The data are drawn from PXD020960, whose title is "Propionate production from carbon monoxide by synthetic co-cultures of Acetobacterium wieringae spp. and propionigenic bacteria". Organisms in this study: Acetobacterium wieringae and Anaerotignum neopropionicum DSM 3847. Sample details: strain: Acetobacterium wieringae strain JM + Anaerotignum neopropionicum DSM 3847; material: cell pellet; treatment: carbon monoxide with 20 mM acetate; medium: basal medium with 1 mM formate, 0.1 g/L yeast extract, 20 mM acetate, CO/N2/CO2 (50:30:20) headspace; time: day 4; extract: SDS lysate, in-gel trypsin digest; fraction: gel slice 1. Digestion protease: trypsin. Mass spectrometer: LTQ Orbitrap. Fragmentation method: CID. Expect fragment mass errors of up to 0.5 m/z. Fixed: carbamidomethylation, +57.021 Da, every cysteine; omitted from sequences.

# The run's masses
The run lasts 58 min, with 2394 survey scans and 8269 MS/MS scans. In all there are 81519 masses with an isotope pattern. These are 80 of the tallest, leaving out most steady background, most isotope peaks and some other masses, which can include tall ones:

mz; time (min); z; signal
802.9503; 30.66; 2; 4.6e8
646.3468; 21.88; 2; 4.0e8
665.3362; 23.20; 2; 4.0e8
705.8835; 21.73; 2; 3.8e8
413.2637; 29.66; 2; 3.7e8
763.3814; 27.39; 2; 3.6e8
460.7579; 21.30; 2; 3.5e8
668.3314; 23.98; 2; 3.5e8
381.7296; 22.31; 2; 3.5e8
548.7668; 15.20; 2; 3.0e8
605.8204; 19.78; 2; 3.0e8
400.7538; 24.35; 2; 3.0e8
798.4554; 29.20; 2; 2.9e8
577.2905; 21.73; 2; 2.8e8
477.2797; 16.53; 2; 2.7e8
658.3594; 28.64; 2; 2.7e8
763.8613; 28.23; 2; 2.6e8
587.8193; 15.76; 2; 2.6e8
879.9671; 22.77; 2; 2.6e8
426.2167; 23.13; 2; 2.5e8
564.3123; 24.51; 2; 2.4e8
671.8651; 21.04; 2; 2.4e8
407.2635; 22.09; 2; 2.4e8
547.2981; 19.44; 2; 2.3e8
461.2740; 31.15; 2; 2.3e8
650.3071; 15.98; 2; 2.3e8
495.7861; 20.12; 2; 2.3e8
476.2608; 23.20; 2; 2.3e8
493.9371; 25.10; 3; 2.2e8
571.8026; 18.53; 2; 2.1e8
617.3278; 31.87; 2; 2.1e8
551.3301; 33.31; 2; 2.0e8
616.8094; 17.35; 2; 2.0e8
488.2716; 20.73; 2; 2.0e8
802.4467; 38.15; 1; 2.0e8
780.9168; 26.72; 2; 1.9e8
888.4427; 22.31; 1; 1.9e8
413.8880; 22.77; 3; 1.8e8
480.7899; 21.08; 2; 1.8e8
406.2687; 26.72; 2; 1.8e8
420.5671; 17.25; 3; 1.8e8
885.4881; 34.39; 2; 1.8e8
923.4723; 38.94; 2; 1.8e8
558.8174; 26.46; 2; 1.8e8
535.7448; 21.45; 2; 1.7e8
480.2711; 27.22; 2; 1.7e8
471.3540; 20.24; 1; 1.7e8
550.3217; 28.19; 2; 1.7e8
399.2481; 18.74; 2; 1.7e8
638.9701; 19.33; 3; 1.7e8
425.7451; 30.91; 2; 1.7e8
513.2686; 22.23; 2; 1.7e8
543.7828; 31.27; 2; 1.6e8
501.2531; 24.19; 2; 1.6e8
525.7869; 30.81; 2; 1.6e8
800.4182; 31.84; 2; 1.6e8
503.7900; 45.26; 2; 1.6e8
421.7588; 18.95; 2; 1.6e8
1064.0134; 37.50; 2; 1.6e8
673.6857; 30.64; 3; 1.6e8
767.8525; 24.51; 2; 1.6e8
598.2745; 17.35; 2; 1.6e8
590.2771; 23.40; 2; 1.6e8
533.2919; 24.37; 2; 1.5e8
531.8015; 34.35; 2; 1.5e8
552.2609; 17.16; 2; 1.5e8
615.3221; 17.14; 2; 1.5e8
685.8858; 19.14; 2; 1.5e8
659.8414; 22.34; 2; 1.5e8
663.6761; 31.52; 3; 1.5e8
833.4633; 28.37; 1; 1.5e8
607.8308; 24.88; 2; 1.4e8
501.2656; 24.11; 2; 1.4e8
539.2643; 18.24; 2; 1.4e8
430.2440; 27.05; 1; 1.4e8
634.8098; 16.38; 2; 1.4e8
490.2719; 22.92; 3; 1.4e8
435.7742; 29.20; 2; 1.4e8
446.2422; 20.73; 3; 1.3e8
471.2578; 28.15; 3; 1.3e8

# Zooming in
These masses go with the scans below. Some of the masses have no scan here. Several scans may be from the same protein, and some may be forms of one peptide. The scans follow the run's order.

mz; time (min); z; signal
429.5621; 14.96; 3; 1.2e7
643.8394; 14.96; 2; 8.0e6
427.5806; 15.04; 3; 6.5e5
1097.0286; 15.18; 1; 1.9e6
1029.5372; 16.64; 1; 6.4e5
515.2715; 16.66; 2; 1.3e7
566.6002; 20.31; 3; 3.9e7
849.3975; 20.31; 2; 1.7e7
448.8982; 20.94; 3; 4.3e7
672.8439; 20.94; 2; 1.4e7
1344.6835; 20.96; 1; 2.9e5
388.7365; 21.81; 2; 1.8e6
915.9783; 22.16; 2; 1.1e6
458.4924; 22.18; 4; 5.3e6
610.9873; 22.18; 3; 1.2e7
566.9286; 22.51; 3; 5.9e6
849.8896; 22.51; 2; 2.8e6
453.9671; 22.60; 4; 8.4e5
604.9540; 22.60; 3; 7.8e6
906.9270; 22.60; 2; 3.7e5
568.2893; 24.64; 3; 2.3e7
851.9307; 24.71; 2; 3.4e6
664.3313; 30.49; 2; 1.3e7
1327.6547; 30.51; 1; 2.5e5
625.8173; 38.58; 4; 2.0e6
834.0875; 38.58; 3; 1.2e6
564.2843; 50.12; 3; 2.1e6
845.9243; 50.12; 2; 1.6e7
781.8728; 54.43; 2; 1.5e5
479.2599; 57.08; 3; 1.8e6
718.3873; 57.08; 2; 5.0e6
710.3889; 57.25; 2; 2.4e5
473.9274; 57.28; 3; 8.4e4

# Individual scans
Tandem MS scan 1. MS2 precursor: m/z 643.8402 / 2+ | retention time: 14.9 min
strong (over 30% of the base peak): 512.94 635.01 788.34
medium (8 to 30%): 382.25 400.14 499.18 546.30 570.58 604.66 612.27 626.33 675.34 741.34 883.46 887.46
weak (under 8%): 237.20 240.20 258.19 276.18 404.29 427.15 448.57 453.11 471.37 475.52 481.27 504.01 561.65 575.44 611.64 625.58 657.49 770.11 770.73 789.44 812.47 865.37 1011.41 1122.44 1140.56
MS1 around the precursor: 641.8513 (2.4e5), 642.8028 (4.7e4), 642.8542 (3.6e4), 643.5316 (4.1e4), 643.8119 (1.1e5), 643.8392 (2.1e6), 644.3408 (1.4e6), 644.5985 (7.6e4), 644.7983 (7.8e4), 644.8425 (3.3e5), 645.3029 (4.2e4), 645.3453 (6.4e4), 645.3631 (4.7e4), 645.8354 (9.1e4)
Identified fragments:
* 276.18 = y2 +EK
* 404.29 = y3 +K
* 546.30 = y5 +AA
* 675.34 = y6 +E
* 788.34 = y7 +L
* 887.46 = y8 +V
* 512.94 = y9^2 +H
* 570.58 = y10^2 +D
* 400.14 = b3 +FDH
* 499.18 = b4 +V
* 612.27 = b5 +L
* 741.34 = b6 +E
* 812.47 = b7 +A
* 883.46 = b8 +A
* 1011.41 = b9 +K
* 1140.56 = b10 +E
* 258.19 = y2-H2O
* 382.25 = b3-H2O
* 481.27 = b4-H2O
* 865.37 = b8-H2O
* 635.01 = precursor-H2O^2
* 789.44 = y7 iso1
Best hit: FDHVLEAAKEK - 99%

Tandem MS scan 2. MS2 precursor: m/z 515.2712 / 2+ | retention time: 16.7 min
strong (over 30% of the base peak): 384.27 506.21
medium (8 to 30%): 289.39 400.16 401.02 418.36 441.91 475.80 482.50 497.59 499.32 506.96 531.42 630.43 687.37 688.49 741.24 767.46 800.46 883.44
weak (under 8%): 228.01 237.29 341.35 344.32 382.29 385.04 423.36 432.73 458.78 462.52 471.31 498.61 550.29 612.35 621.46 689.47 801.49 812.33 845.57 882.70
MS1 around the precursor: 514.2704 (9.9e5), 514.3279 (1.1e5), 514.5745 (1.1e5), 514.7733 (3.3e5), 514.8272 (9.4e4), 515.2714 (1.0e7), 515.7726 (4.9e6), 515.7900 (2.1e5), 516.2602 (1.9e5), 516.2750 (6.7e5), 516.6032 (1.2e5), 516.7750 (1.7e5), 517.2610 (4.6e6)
Against scan 1, this peptide measures about 257.14 Da lighter. Shared peaks include that scan's b3, b4, b5, b7 and b8. Moved by the same mass, divided by the ion's charge: that scan's y5 to 289.39 (y3 here), y6 to 418.36 (y4 here), y7 to 531.42 (y5 here), y8 to 630.43 (y6 here), y9^2 to 384.27 (y7^2 here).
Identified fragments:
* 289.39 = y3 +AAK
* 418.36 = y4 +E
* 531.42 = y5 +L
* 630.43 = y6 +V
* 767.46 = y7 +H
* 384.27 = y7^2
* 441.91 = y8^2 +D
* 400.16 = b3 +FDH
* 499.32 = b4 +V
* 612.35 = b5 +L
* 812.33 = b7 +EA
* 883.44 = b8 +A
* 382.29 = b3-H2O
* 471.31 = a4
* 506.21 = precursor-H2O^2
Best hit: FDHVLEAAK - 99%

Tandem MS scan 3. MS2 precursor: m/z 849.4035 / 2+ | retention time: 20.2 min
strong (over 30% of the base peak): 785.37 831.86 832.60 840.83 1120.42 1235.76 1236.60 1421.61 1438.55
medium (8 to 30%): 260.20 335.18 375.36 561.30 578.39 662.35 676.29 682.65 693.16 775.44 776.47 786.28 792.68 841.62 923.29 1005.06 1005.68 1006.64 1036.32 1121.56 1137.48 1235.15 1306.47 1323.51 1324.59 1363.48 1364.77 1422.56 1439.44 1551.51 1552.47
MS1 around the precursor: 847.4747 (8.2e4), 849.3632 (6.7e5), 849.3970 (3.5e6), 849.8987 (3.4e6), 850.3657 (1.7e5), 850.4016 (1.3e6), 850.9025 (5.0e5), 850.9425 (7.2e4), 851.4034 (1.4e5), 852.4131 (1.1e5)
Identified fragments:
* 260.20 = y2 +LK
* 375.36 = y3 +D
* 662.35 = y6 +TAD
* 775.44 = y7 +L
* 1005.68 = y9 +TE
* 1120.42 = y10 +D
* 1235.76 = y11 +D
* 1363.48 = y12 +K
* 682.65 = y12^2
* 792.68 = y14^2 +GY
* 335.18 = b3 +NGY
* 578.39 = b5 +KD
* 693.16 = b6 +D
* 923.29 = b8 +TE
* 1036.32 = b9 +L
* 1137.48 = b10 +T
* 1323.51 = b12 +AD
* 1438.55 = b13 +D
* 1551.51 = b14 +L
* 676.29 = b6-NH3
* 1306.47 = b12-NH3
* 1421.61 = b13-NH3
* 561.30 = y5 or b5-NH3
* 840.83 = precursor-H2O^2
* 776.47 = y7 iso1
* 1006.64 = y9 iso1
* 1121.56 = y10 iso1
* 1236.60 = y11 iso1
* 1324.59 = b12 iso1
* 1422.56 = b13-NH3 iso1
* 1439.44 = b13 iso1
* 1552.47 = b14 iso1
Best hit: NGYKDDTELTADDLK - 99%

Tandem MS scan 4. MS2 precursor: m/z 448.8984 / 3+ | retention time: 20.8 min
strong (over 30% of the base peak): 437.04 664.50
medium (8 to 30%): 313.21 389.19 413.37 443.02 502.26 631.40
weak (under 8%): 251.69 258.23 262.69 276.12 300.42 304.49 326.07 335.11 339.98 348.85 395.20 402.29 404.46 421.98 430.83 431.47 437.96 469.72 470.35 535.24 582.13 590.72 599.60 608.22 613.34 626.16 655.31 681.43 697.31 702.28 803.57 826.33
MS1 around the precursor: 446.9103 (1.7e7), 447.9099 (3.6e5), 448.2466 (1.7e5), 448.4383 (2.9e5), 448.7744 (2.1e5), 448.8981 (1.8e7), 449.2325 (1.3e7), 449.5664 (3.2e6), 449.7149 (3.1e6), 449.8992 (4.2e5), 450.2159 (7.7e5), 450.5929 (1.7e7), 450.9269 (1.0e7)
Identified fragments:
* 389.19 = y3 +LEK
* 502.26 = y4 +L
* 631.40 = y5 +E
* 702.28 = y6 +A
* 803.57 = y7 +T
* 395.20 = b3-H2O
* 313.21 = b5-H2O^2
* 413.37 = b3 or b7-H2O^2
* 443.02 = precursor-H2O^3
Best hit: QFHETAELLEK - 99%

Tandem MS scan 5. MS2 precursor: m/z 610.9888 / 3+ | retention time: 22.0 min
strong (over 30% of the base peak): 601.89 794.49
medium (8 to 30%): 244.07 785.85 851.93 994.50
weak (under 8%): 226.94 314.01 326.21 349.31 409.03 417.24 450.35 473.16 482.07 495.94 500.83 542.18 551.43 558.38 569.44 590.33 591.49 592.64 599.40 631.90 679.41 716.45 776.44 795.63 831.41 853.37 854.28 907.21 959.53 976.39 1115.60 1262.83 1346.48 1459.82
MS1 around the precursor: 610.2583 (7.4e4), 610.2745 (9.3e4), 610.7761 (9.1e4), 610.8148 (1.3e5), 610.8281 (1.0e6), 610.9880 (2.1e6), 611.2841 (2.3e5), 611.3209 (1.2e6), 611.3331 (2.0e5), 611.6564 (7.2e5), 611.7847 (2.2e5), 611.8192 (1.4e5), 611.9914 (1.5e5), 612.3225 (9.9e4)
Identified fragments:
* 244.07 = y2 +PK
* 569.44 = y5 +PLD
* 716.45 = y6 +F
* 831.41 = y7 +D
* 851.93 = y15^2
* 1115.60 = b10
* 558.38 = b10^2
* 1262.83 = b11 +F
* 631.90 = b11^2
* 794.49 = b14^2 +PLD
* 785.85 = b14-H2O^2 or b14-NH3^2
Best hit: KIVKDETGEDFPLDPK - 90%

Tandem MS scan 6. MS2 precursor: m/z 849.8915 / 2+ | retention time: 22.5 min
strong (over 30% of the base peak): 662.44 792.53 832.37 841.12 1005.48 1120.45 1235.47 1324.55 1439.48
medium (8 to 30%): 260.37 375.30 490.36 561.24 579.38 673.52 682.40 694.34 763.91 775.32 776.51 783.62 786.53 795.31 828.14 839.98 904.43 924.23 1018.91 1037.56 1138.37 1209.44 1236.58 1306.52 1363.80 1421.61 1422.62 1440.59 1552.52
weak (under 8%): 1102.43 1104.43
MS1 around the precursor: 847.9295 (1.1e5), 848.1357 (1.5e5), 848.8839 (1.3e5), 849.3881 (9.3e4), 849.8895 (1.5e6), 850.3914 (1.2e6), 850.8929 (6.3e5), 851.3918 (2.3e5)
Relative to scan 3, this peptide measures about 0.98 Da heavier. The peaks in common include that scan's y6, y7, y9, y10, y11, y12, y12^2 and y14^2.
Identified fragments:
* 260.37 = y2 +LK
* 375.30 = y3 +D
* 490.36 = y4 +D
* 662.44 = y6 +TA
* 775.32 = y7 +L
* 904.43 = y8 +E
* 1005.48 = y9 +T
* 1120.45 = y10 +D
* 1235.47 = y11 +D
* 1363.80 = y12 +K
* 682.40 = y12^2
* 763.91 = y13^2 +Y
* 792.53 = y14^2 +G
* 579.38 = b5
* 694.34 = b6 +D
* 795.31 = b7 +T
* 924.23 = b8 +E
* 1037.56 = b9 +L
* 1138.37 = b10 +T
* 1209.44 = b11 +A
* 1324.55 = b12 +D
* 1439.48 = b13 +D
* 1552.52 = b14 +L
* 1102.43 = y10-H2O
* 673.52 = y12-H2O^2
* 783.62 = y14-H2O^2
* 1306.52 = b12-H2O
* 1421.61 = b13-H2O
* 561.24 = y5 or b5-H2O
* 841.12 = precursor-H2O^2
* 776.51 = y7 iso1
* 1236.58 = y11 iso1
* 1440.59 = b13 iso1
Best hit: N(+0.98)GYKDDTELTADDLK - 99%

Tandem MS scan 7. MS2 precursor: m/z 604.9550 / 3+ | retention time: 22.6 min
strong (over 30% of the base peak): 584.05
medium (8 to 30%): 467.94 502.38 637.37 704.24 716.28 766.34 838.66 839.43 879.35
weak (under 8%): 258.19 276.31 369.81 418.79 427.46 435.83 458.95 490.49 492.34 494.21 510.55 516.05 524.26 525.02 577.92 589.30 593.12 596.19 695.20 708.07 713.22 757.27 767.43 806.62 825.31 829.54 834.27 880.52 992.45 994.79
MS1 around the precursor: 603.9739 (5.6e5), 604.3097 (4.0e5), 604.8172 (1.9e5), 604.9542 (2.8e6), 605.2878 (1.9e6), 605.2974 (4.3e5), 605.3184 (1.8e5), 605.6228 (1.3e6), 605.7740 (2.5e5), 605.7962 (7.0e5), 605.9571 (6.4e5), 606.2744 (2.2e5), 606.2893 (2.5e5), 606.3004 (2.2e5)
Identified fragments:
* 276.31 = y2 +EK
* 637.37 = y5 +FTI
* 766.34 = y6 +E
* 879.35 = y7 +I
* 838.66 = y13^2
* 467.94 = b7^2
* 524.26 = b8^2 +I
* 258.19 = y2-H2O
* 704.24 = b11-NH3^2 or b11-H2O^2
* 767.43 = y6 iso1
* 880.52 = y7 iso1
Best hit: HYKDM(+15.99)QDIEFTIEK - 99%

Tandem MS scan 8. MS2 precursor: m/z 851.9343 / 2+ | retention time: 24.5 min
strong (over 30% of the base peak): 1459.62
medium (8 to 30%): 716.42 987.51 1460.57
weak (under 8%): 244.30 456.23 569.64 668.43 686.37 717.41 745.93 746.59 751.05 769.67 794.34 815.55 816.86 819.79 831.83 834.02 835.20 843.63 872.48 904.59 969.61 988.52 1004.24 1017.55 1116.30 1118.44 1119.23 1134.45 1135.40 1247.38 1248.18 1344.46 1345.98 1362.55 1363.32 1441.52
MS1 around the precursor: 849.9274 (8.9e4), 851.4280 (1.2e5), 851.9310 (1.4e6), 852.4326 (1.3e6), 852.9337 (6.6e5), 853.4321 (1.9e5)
Relative to scan 5, the neutral mass is about 128.09 Da lighter. Recurring here: that scan's y2 and y6. Shifted by that mass: that scan's b10 to 987.51 (b9 here), b11 to 1134.45 (b10 here).
Identified fragments:
* 244.30 = y2 +PK
* 716.42 = y6
* 1017.55 = y9 +GED
* 1118.44 = y10 +T
* 1247.38 = y11 +E
* 1362.55 = y12 +D
* 745.93 = y13^2 +K
* 686.37 = b6
* 872.48 = b8 +GE
* 987.51 = b9 +D
* 1134.45 = b10 +F
* 1459.62 = b13 +PLD
* 1441.52 = b13-H2O
* 717.41 = y6 iso1
* 988.52 = b9 iso1
* 1135.40 = b10 iso1
* 1248.18 = y11 iso1
* 1460.57 = b13 iso1
Best hit: IVKDETGEDFPLDPK - 99%

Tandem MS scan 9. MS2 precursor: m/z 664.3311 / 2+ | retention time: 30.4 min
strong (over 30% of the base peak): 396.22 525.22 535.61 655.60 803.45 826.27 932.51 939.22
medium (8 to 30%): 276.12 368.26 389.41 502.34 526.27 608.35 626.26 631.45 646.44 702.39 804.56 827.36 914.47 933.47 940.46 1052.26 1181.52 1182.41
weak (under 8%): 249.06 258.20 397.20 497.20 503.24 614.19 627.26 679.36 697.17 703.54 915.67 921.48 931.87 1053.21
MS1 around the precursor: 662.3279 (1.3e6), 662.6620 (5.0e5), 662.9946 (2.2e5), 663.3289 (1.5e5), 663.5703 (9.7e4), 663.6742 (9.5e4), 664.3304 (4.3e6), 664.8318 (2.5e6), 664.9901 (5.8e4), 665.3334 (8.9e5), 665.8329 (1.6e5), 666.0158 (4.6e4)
Compared with scan 4, the neutral mass is about 17.03 Da lighter. Shared peaks include scan 4's y3, y4, y5, y6 and y7.
Identified fragments:
* 276.12 = y2 +EK
* 389.41 = y3 +L
* 502.34 = y4 +L
* 631.45 = y5 +E
* 702.39 = y6 +A
* 803.45 = y7 +T
* 932.51 = y8 +E
* 535.61 = y9^2 +H
* 396.22 = b3 +(-17.03)-QFH
* 525.22 = b4 +E
* 626.26 = b5 +T
* 697.17 = b6 +A
* 826.27 = b7 +E
* 939.22 = b8 +L
* 1181.52 = b10 +LE
* 258.20 = y2-H2O
* 914.47 = y8-H2O
* 679.36 = b6-H2O
* 921.48 = b8-H2O
* 368.26 = a3
* 497.20 = a4
* 655.60 = precursor-H2O^2
* 397.20 = b3 iso1
* 503.24 = y4 iso1
* 526.27 = b4 iso1
* 627.26 = b5 iso1
* 703.54 = y6 iso1
* 804.56 = y7 iso1
* 827.36 = b7 iso1
* 915.67 = y8-H2O iso1
* 933.47 = y8 iso1
* 1182.41 = b10 iso1
Best hit: (-17.03)-QFHETAELLEK - 99%

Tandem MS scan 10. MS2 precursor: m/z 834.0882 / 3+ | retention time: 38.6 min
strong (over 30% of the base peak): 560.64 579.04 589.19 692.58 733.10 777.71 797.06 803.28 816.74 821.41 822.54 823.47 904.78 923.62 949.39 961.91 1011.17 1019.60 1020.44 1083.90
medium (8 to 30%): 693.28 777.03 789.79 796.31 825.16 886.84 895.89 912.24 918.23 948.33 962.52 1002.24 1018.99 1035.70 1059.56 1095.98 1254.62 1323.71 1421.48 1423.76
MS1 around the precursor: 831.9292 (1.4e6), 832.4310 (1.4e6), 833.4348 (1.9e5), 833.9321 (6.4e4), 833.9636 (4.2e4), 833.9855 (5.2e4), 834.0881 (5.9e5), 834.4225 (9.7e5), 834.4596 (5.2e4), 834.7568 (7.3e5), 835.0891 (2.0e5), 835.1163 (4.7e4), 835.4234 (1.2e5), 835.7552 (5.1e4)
Against scan 3, this peptide measures about 802.45 Da heavier. Shared peaks include that scan's b6 and b12. Moved by the same mass, divided by the ion's charge: that scan's y12^2 to 1083.90 (y19^2 here).
Identified fragments:
* 579.04 = y5
* 692.58 = y6 +I
* 821.41 = y7 +E
* 949.39 = y8 +K
* 733.10 = y13^2
* 789.79 = y14^2 +L
* 1019.60 = y18^2
* 1083.90 = y19^2 +K
* 796.31 = y21^3 +GY
* 693.28 = b6
* 1323.71 = b12
* 560.64 = b15^3 +DLK
* 1011.17 = b18^2 +EIV
* 1095.98 = b20^2 +VA
* 1421.48 = b13-NH3
* 904.78 = y16^2 or b16^2
* 961.91 = y17^2 or b17^2
Best hit: NGYKDDTELTADDLKEIVVAYK - 99%

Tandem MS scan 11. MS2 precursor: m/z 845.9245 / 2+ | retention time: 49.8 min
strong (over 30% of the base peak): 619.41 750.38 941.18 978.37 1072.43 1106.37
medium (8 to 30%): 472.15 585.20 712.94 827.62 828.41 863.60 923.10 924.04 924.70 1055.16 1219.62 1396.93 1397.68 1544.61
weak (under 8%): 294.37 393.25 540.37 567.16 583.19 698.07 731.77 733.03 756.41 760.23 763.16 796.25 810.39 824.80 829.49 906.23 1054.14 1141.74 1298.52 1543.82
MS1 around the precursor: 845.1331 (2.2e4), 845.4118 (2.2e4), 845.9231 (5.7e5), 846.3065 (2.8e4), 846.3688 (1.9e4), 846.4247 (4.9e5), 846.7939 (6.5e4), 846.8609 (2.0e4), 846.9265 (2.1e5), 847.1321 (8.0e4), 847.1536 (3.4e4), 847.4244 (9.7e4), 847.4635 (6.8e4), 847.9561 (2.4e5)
Identified fragments:
* 294.37 = y2 +FK
* 393.25 = y3 +V
* 619.41 = y5 +PE
* 750.38 = y6 +M
* 863.60 = y7 +I
* 978.37 = y8 +D
* 1106.37 = y9 +Q
* 1219.62 = y10 +L
* 731.77 = y12^2 +NE
* 472.15 = b4
* 585.20 = b5 +L
* 941.18 = b8 +QDI
* 1072.43 = b9 +M
* 1298.52 = b11 +PE
* 1397.68 = b12 +V
* 1544.61 = b13 +F
* 567.16 = b5-H2O
* 810.39 = b7-H2O
Best hit: DINELQDIMPEVFK - 99%

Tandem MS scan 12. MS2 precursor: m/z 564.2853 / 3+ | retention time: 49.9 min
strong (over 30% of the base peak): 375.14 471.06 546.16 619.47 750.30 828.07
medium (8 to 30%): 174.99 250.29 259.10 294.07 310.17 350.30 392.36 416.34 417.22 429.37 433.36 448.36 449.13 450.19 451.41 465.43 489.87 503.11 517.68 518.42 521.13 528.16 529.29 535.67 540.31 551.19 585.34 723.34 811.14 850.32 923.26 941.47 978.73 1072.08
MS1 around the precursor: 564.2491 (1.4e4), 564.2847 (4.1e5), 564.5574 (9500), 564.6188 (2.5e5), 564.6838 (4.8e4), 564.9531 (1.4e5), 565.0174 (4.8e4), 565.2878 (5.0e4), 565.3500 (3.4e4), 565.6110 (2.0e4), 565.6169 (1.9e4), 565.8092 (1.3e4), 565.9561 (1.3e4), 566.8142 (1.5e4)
Same neutral mass as scan 11, at another charge and at about the same time. The peaks in common include scan 11's b8, y2, y5 and y6.
Identified fragments:
* 294.07 = y2 +FK
* 619.47 = y5 +PEV
* 310.17 = y5^2
* 750.30 = y6 +M
* 489.87 = y8^2 +DI
* 828.07 = b7
* 941.47 = b8 +I
* 471.06 = b8^2
* 375.14 = y3-H2O
* 585.34 = b10^2 or b5
Best hit: DINELQDIMPEVFK - 90%

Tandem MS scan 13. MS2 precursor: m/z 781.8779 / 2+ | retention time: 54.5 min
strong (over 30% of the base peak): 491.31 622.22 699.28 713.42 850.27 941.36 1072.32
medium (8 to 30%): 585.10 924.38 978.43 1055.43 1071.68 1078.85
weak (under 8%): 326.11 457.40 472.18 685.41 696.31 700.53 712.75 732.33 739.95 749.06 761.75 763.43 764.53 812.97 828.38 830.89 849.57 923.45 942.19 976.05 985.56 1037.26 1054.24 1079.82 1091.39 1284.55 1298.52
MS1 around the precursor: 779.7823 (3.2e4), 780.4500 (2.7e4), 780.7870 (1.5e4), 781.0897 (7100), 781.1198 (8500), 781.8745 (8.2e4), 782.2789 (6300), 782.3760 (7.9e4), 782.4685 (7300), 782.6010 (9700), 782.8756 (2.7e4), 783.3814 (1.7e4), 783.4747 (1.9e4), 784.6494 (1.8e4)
Compared with scan 12, the neutral mass is about 128.09 Da lighter. Shared peaks include scan 12's b7 and b8. Moved by the same mass: that scan's y5 to 491.31 (y4 here), y6 to 622.22 (y5 here).
Identified fragments:
* 491.31 = y4
* 622.22 = y5 +M
* 850.27 = y7 +DI
* 978.43 = y8 +Q
* 1091.39 = y9 +L
* 472.18 = b4
* 585.10 = b5 +L
* 713.42 = b6 +Q
* 828.38 = b7 +D
* 941.36 = b8 +I
* 1072.32 = b9 +M
* 1298.52 = b11 +PE
* 326.11 = b3-NH3
* 696.31 = b6-NH3
* 923.45 = b8-H2O
* 924.38 = b8-NH3
* 1054.24 = b9-H2O
* 1055.43 = b9-NH3
* 685.41 = a6
* 942.19 = b8 iso1
Best hit: DINELQDIMPEVF - 99%

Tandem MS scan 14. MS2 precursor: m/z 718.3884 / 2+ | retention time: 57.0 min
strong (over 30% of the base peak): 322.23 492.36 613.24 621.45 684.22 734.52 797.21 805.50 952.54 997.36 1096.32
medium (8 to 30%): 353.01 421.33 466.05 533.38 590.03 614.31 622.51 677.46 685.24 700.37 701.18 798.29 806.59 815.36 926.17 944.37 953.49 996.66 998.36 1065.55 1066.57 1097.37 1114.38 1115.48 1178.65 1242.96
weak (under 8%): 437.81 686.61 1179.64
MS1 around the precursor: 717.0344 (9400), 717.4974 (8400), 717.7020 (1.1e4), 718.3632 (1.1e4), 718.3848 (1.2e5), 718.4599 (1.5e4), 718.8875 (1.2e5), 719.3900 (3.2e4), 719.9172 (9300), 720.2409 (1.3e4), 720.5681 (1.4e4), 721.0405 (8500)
Identified fragments:
* 322.23 = y2 +FR
* 421.33 = y3 +V
* 492.36 = y4 +A
* 621.45 = y5 +E
* 734.52 = y6 +I
* 805.50 = y7 +A
* 952.54 = y8 +M(+15.99)
* 1065.55 = y9 +L
* 533.38 = y9^2
* 1178.65 = y10 +L
* 590.03 = y10^2
* 815.36 = b7
* 944.37 = b8 +E
* 1114.38 = b10 +AV
* 613.24 = b5-H2O
* 622.51 = y5 iso1
* 806.59 = y7 iso1
* 953.49 = y8 iso1
* 1066.57 = y9 iso1
* 1115.48 = b10 iso1
* 1179.64 = y10 iso1
Best hit: EQLLM(+15.99)AIEAVFR - 99%

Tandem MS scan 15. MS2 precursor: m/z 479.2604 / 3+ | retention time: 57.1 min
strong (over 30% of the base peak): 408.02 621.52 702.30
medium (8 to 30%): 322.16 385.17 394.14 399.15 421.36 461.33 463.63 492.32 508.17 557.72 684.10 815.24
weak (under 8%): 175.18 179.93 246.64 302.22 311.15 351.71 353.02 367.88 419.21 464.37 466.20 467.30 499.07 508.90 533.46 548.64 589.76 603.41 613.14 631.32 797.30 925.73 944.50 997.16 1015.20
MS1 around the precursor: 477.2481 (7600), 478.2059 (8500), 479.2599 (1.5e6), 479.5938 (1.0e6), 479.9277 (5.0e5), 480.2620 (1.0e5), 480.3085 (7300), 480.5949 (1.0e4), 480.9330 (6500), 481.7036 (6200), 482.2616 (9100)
The same neutral mass as scan 14, in a different charge state and at about the same time. Shared peaks include scan 14's b7, b8, y2, y3, y4, y5, y9^2 and y10^2.
Identified fragments:
* 175.18 = y1 +R
* 322.16 = y2 +F
* 421.36 = y3 +V
* 492.32 = y4 +A
* 621.52 = y5 +E
* 311.15 = y5^2
* 533.46 = y9^2
* 589.76 = y10^2 +L
* 631.32 = b5
* 702.30 = b6 +A
* 351.71 = b6^2
* 815.24 = b7 +I
* 408.02 = b7^2
* 944.50 = b8 +E
* 508.17 = b9^2 +A
* 557.72 = b10^2 +V
* 394.14 = y7-H2O^2
* 466.20 = b4-H2O
* 797.30 = b7-H2O
* 399.15 = b7-H2O^2
* 463.63 = b8-H2O^2
Best hit: EQLLM(+15.99)AIEAVFR - 99%

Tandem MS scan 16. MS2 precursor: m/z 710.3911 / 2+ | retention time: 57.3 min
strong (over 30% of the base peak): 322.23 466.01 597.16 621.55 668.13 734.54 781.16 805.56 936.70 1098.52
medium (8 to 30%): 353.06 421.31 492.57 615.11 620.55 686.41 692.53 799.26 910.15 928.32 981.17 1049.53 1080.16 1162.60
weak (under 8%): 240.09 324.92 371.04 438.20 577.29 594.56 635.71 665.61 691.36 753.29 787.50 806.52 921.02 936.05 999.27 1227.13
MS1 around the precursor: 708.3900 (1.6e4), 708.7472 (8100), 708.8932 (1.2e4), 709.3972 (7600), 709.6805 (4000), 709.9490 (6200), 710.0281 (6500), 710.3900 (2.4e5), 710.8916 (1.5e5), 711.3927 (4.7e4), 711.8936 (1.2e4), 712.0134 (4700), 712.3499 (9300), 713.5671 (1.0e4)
Relative to scan 15, the neutral mass is about 15.99 Da lighter. The peaks in common include scan 15's y2, y3, y4 and y5. Shifted by that mass: that scan's b5 to 615.11, b6 to 686.41, b7 to 799.26, b8 to 928.32.
Identified fragments:
* 322.23 = y2 +FR
* 421.31 = y3 +V
* 492.57 = y4 +A
* 621.55 = y5 +E
* 734.54 = y6 +I
* 805.56 = y7 +A
* 936.70 = y8 +M
* 1049.53 = y9 +L
* 1162.60 = y10 +L
* 371.04 = b3 +EQL
* 615.11 = b5 +LM
* 686.41 = b6 +A
* 799.26 = b7 +I
* 928.32 = b8 +E
* 1098.52 = b10 +AV
* 787.50 = y7-H2O
* 240.09 = b2-H2O
* 353.06 = b3-H2O
* 597.16 = b5-H2O
* 806.52 = y7 iso1
Best hit: EQLLMAIEAVFR - 99%

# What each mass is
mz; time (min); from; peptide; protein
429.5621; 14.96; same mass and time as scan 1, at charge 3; FDHVLEAAKEK; Pyruvate, phosphate dikinase (A0A1F2PIZ1)
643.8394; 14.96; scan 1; FDHVLEAAKEK; Pyruvate, phosphate dikinase (A0A1F2PIZ1)
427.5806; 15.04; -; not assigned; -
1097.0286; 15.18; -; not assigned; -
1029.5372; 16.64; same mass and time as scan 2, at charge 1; FDHVLEAAK; Pyruvate, phosphate dikinase (A0A1F2PIZ1)
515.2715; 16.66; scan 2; FDHVLEAAK; Pyruvate, phosphate dikinase (A0A1F2PIZ1)
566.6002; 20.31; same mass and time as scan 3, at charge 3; NGYKDDTELTADDLK; Pyruvate, phosphate dikinase (A0A1F2PIZ1)
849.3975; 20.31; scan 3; NGYKDDTELTADDLK; Pyruvate, phosphate dikinase (A0A1F2PIZ1)
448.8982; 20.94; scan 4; QFHETAELLEK; Pyruvate, phosphate dikinase (A0A1F2PIZ1)
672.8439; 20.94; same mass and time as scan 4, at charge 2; QFHETAELLEK; Pyruvate, phosphate dikinase (A0A1F2PIZ1)
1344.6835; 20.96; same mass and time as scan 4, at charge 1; QFHETAELLEK; Pyruvate, phosphate dikinase (A0A1F2PIZ1)
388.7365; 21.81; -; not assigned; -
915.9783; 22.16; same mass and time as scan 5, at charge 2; KIVKDETGEDFPLDPK; Pyruvate, phosphate dikinase (A0A1F2PIZ1)
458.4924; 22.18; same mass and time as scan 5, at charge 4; KIVKDETGEDFPLDPK; Pyruvate, phosphate dikinase (A0A1F2PIZ1)
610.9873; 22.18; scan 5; KIVKDETGEDFPLDPK; Pyruvate, phosphate dikinase (A0A1F2PIZ1)
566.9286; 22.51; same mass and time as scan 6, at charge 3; N(+0.98)GYKDDTELTADDLK; Pyruvate, phosphate dikinase (A0A1F2PIZ1)
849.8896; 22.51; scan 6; N(+0.98)GYKDDTELTADDLK; Pyruvate, phosphate dikinase (A0A1F2PIZ1)
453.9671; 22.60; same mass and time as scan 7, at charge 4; HYKDM(+15.99)QDIEFTIEK; Pyruvate, phosphate dikinase (A0A1F2PIZ1)
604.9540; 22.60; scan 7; HYKDM(+15.99)QDIEFTIEK; Pyruvate, phosphate dikinase (A0A1F2PIZ1)
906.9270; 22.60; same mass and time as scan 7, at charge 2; HYKDM(+15.99)QDIEFTIEK; Pyruvate, phosphate dikinase (A0A1F2PIZ1)
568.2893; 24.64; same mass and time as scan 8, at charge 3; IVKDETGEDFPLDPK; Pyruvate, phosphate dikinase (A0A1F2PIZ1)
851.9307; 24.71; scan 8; IVKDETGEDFPLDPK; Pyruvate, phosphate dikinase (A0A1F2PIZ1)
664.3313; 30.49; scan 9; (-17.03)-QFHETAELLEK; Pyruvate, phosphate dikinase (A0A1F2PIZ1)
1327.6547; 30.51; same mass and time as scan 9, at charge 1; (-17.03)-QFHETAELLEK; Pyruvate, phosphate dikinase (A0A1F2PIZ1)
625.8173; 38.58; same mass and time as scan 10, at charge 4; NGYKDDTELTADDLKEIVVAYK; Pyruvate, phosphate dikinase (A0A1F2PIZ1)
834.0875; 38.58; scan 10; NGYKDDTELTADDLKEIVVAYK; Pyruvate, phosphate dikinase (A0A1F2PIZ1)
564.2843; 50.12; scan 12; DINELQDIMPEVFK; Pyruvate, phosphate dikinase (A0A1F2PIZ1)
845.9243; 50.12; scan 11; DINELQDIMPEVFK; Pyruvate, phosphate dikinase (A0A1F2PIZ1)
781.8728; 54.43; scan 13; DINELQDIMPEVF; Pyruvate, phosphate dikinase (A0A1F2PIZ1)
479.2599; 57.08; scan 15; EQLLM(+15.99)AIEAVFR; Pyruvate, phosphate dikinase (A0A1F2PIZ1)
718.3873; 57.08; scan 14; EQLLM(+15.99)AIEAVFR; Pyruvate, phosphate dikinase (A0A1F2PIZ1)
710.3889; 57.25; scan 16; EQLLMAIEAVFR; Pyruvate, phosphate dikinase (A0A1F2PIZ1)
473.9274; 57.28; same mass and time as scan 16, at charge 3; EQLLMAIEAVFR; Pyruvate, phosphate dikinase (A0A1F2PIZ1)

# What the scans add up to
- Scans 1, 2, 3, 4, 5, 6, 7, 8, 9, 10, 11, 12, 13, 14, 15 and 16: 11 peptides of Pyruvate, phosphate dikinase (ppdK_1, A0A1F2PIZ1). These scans cover residues 153-213 and 290-328 of its 881 residues.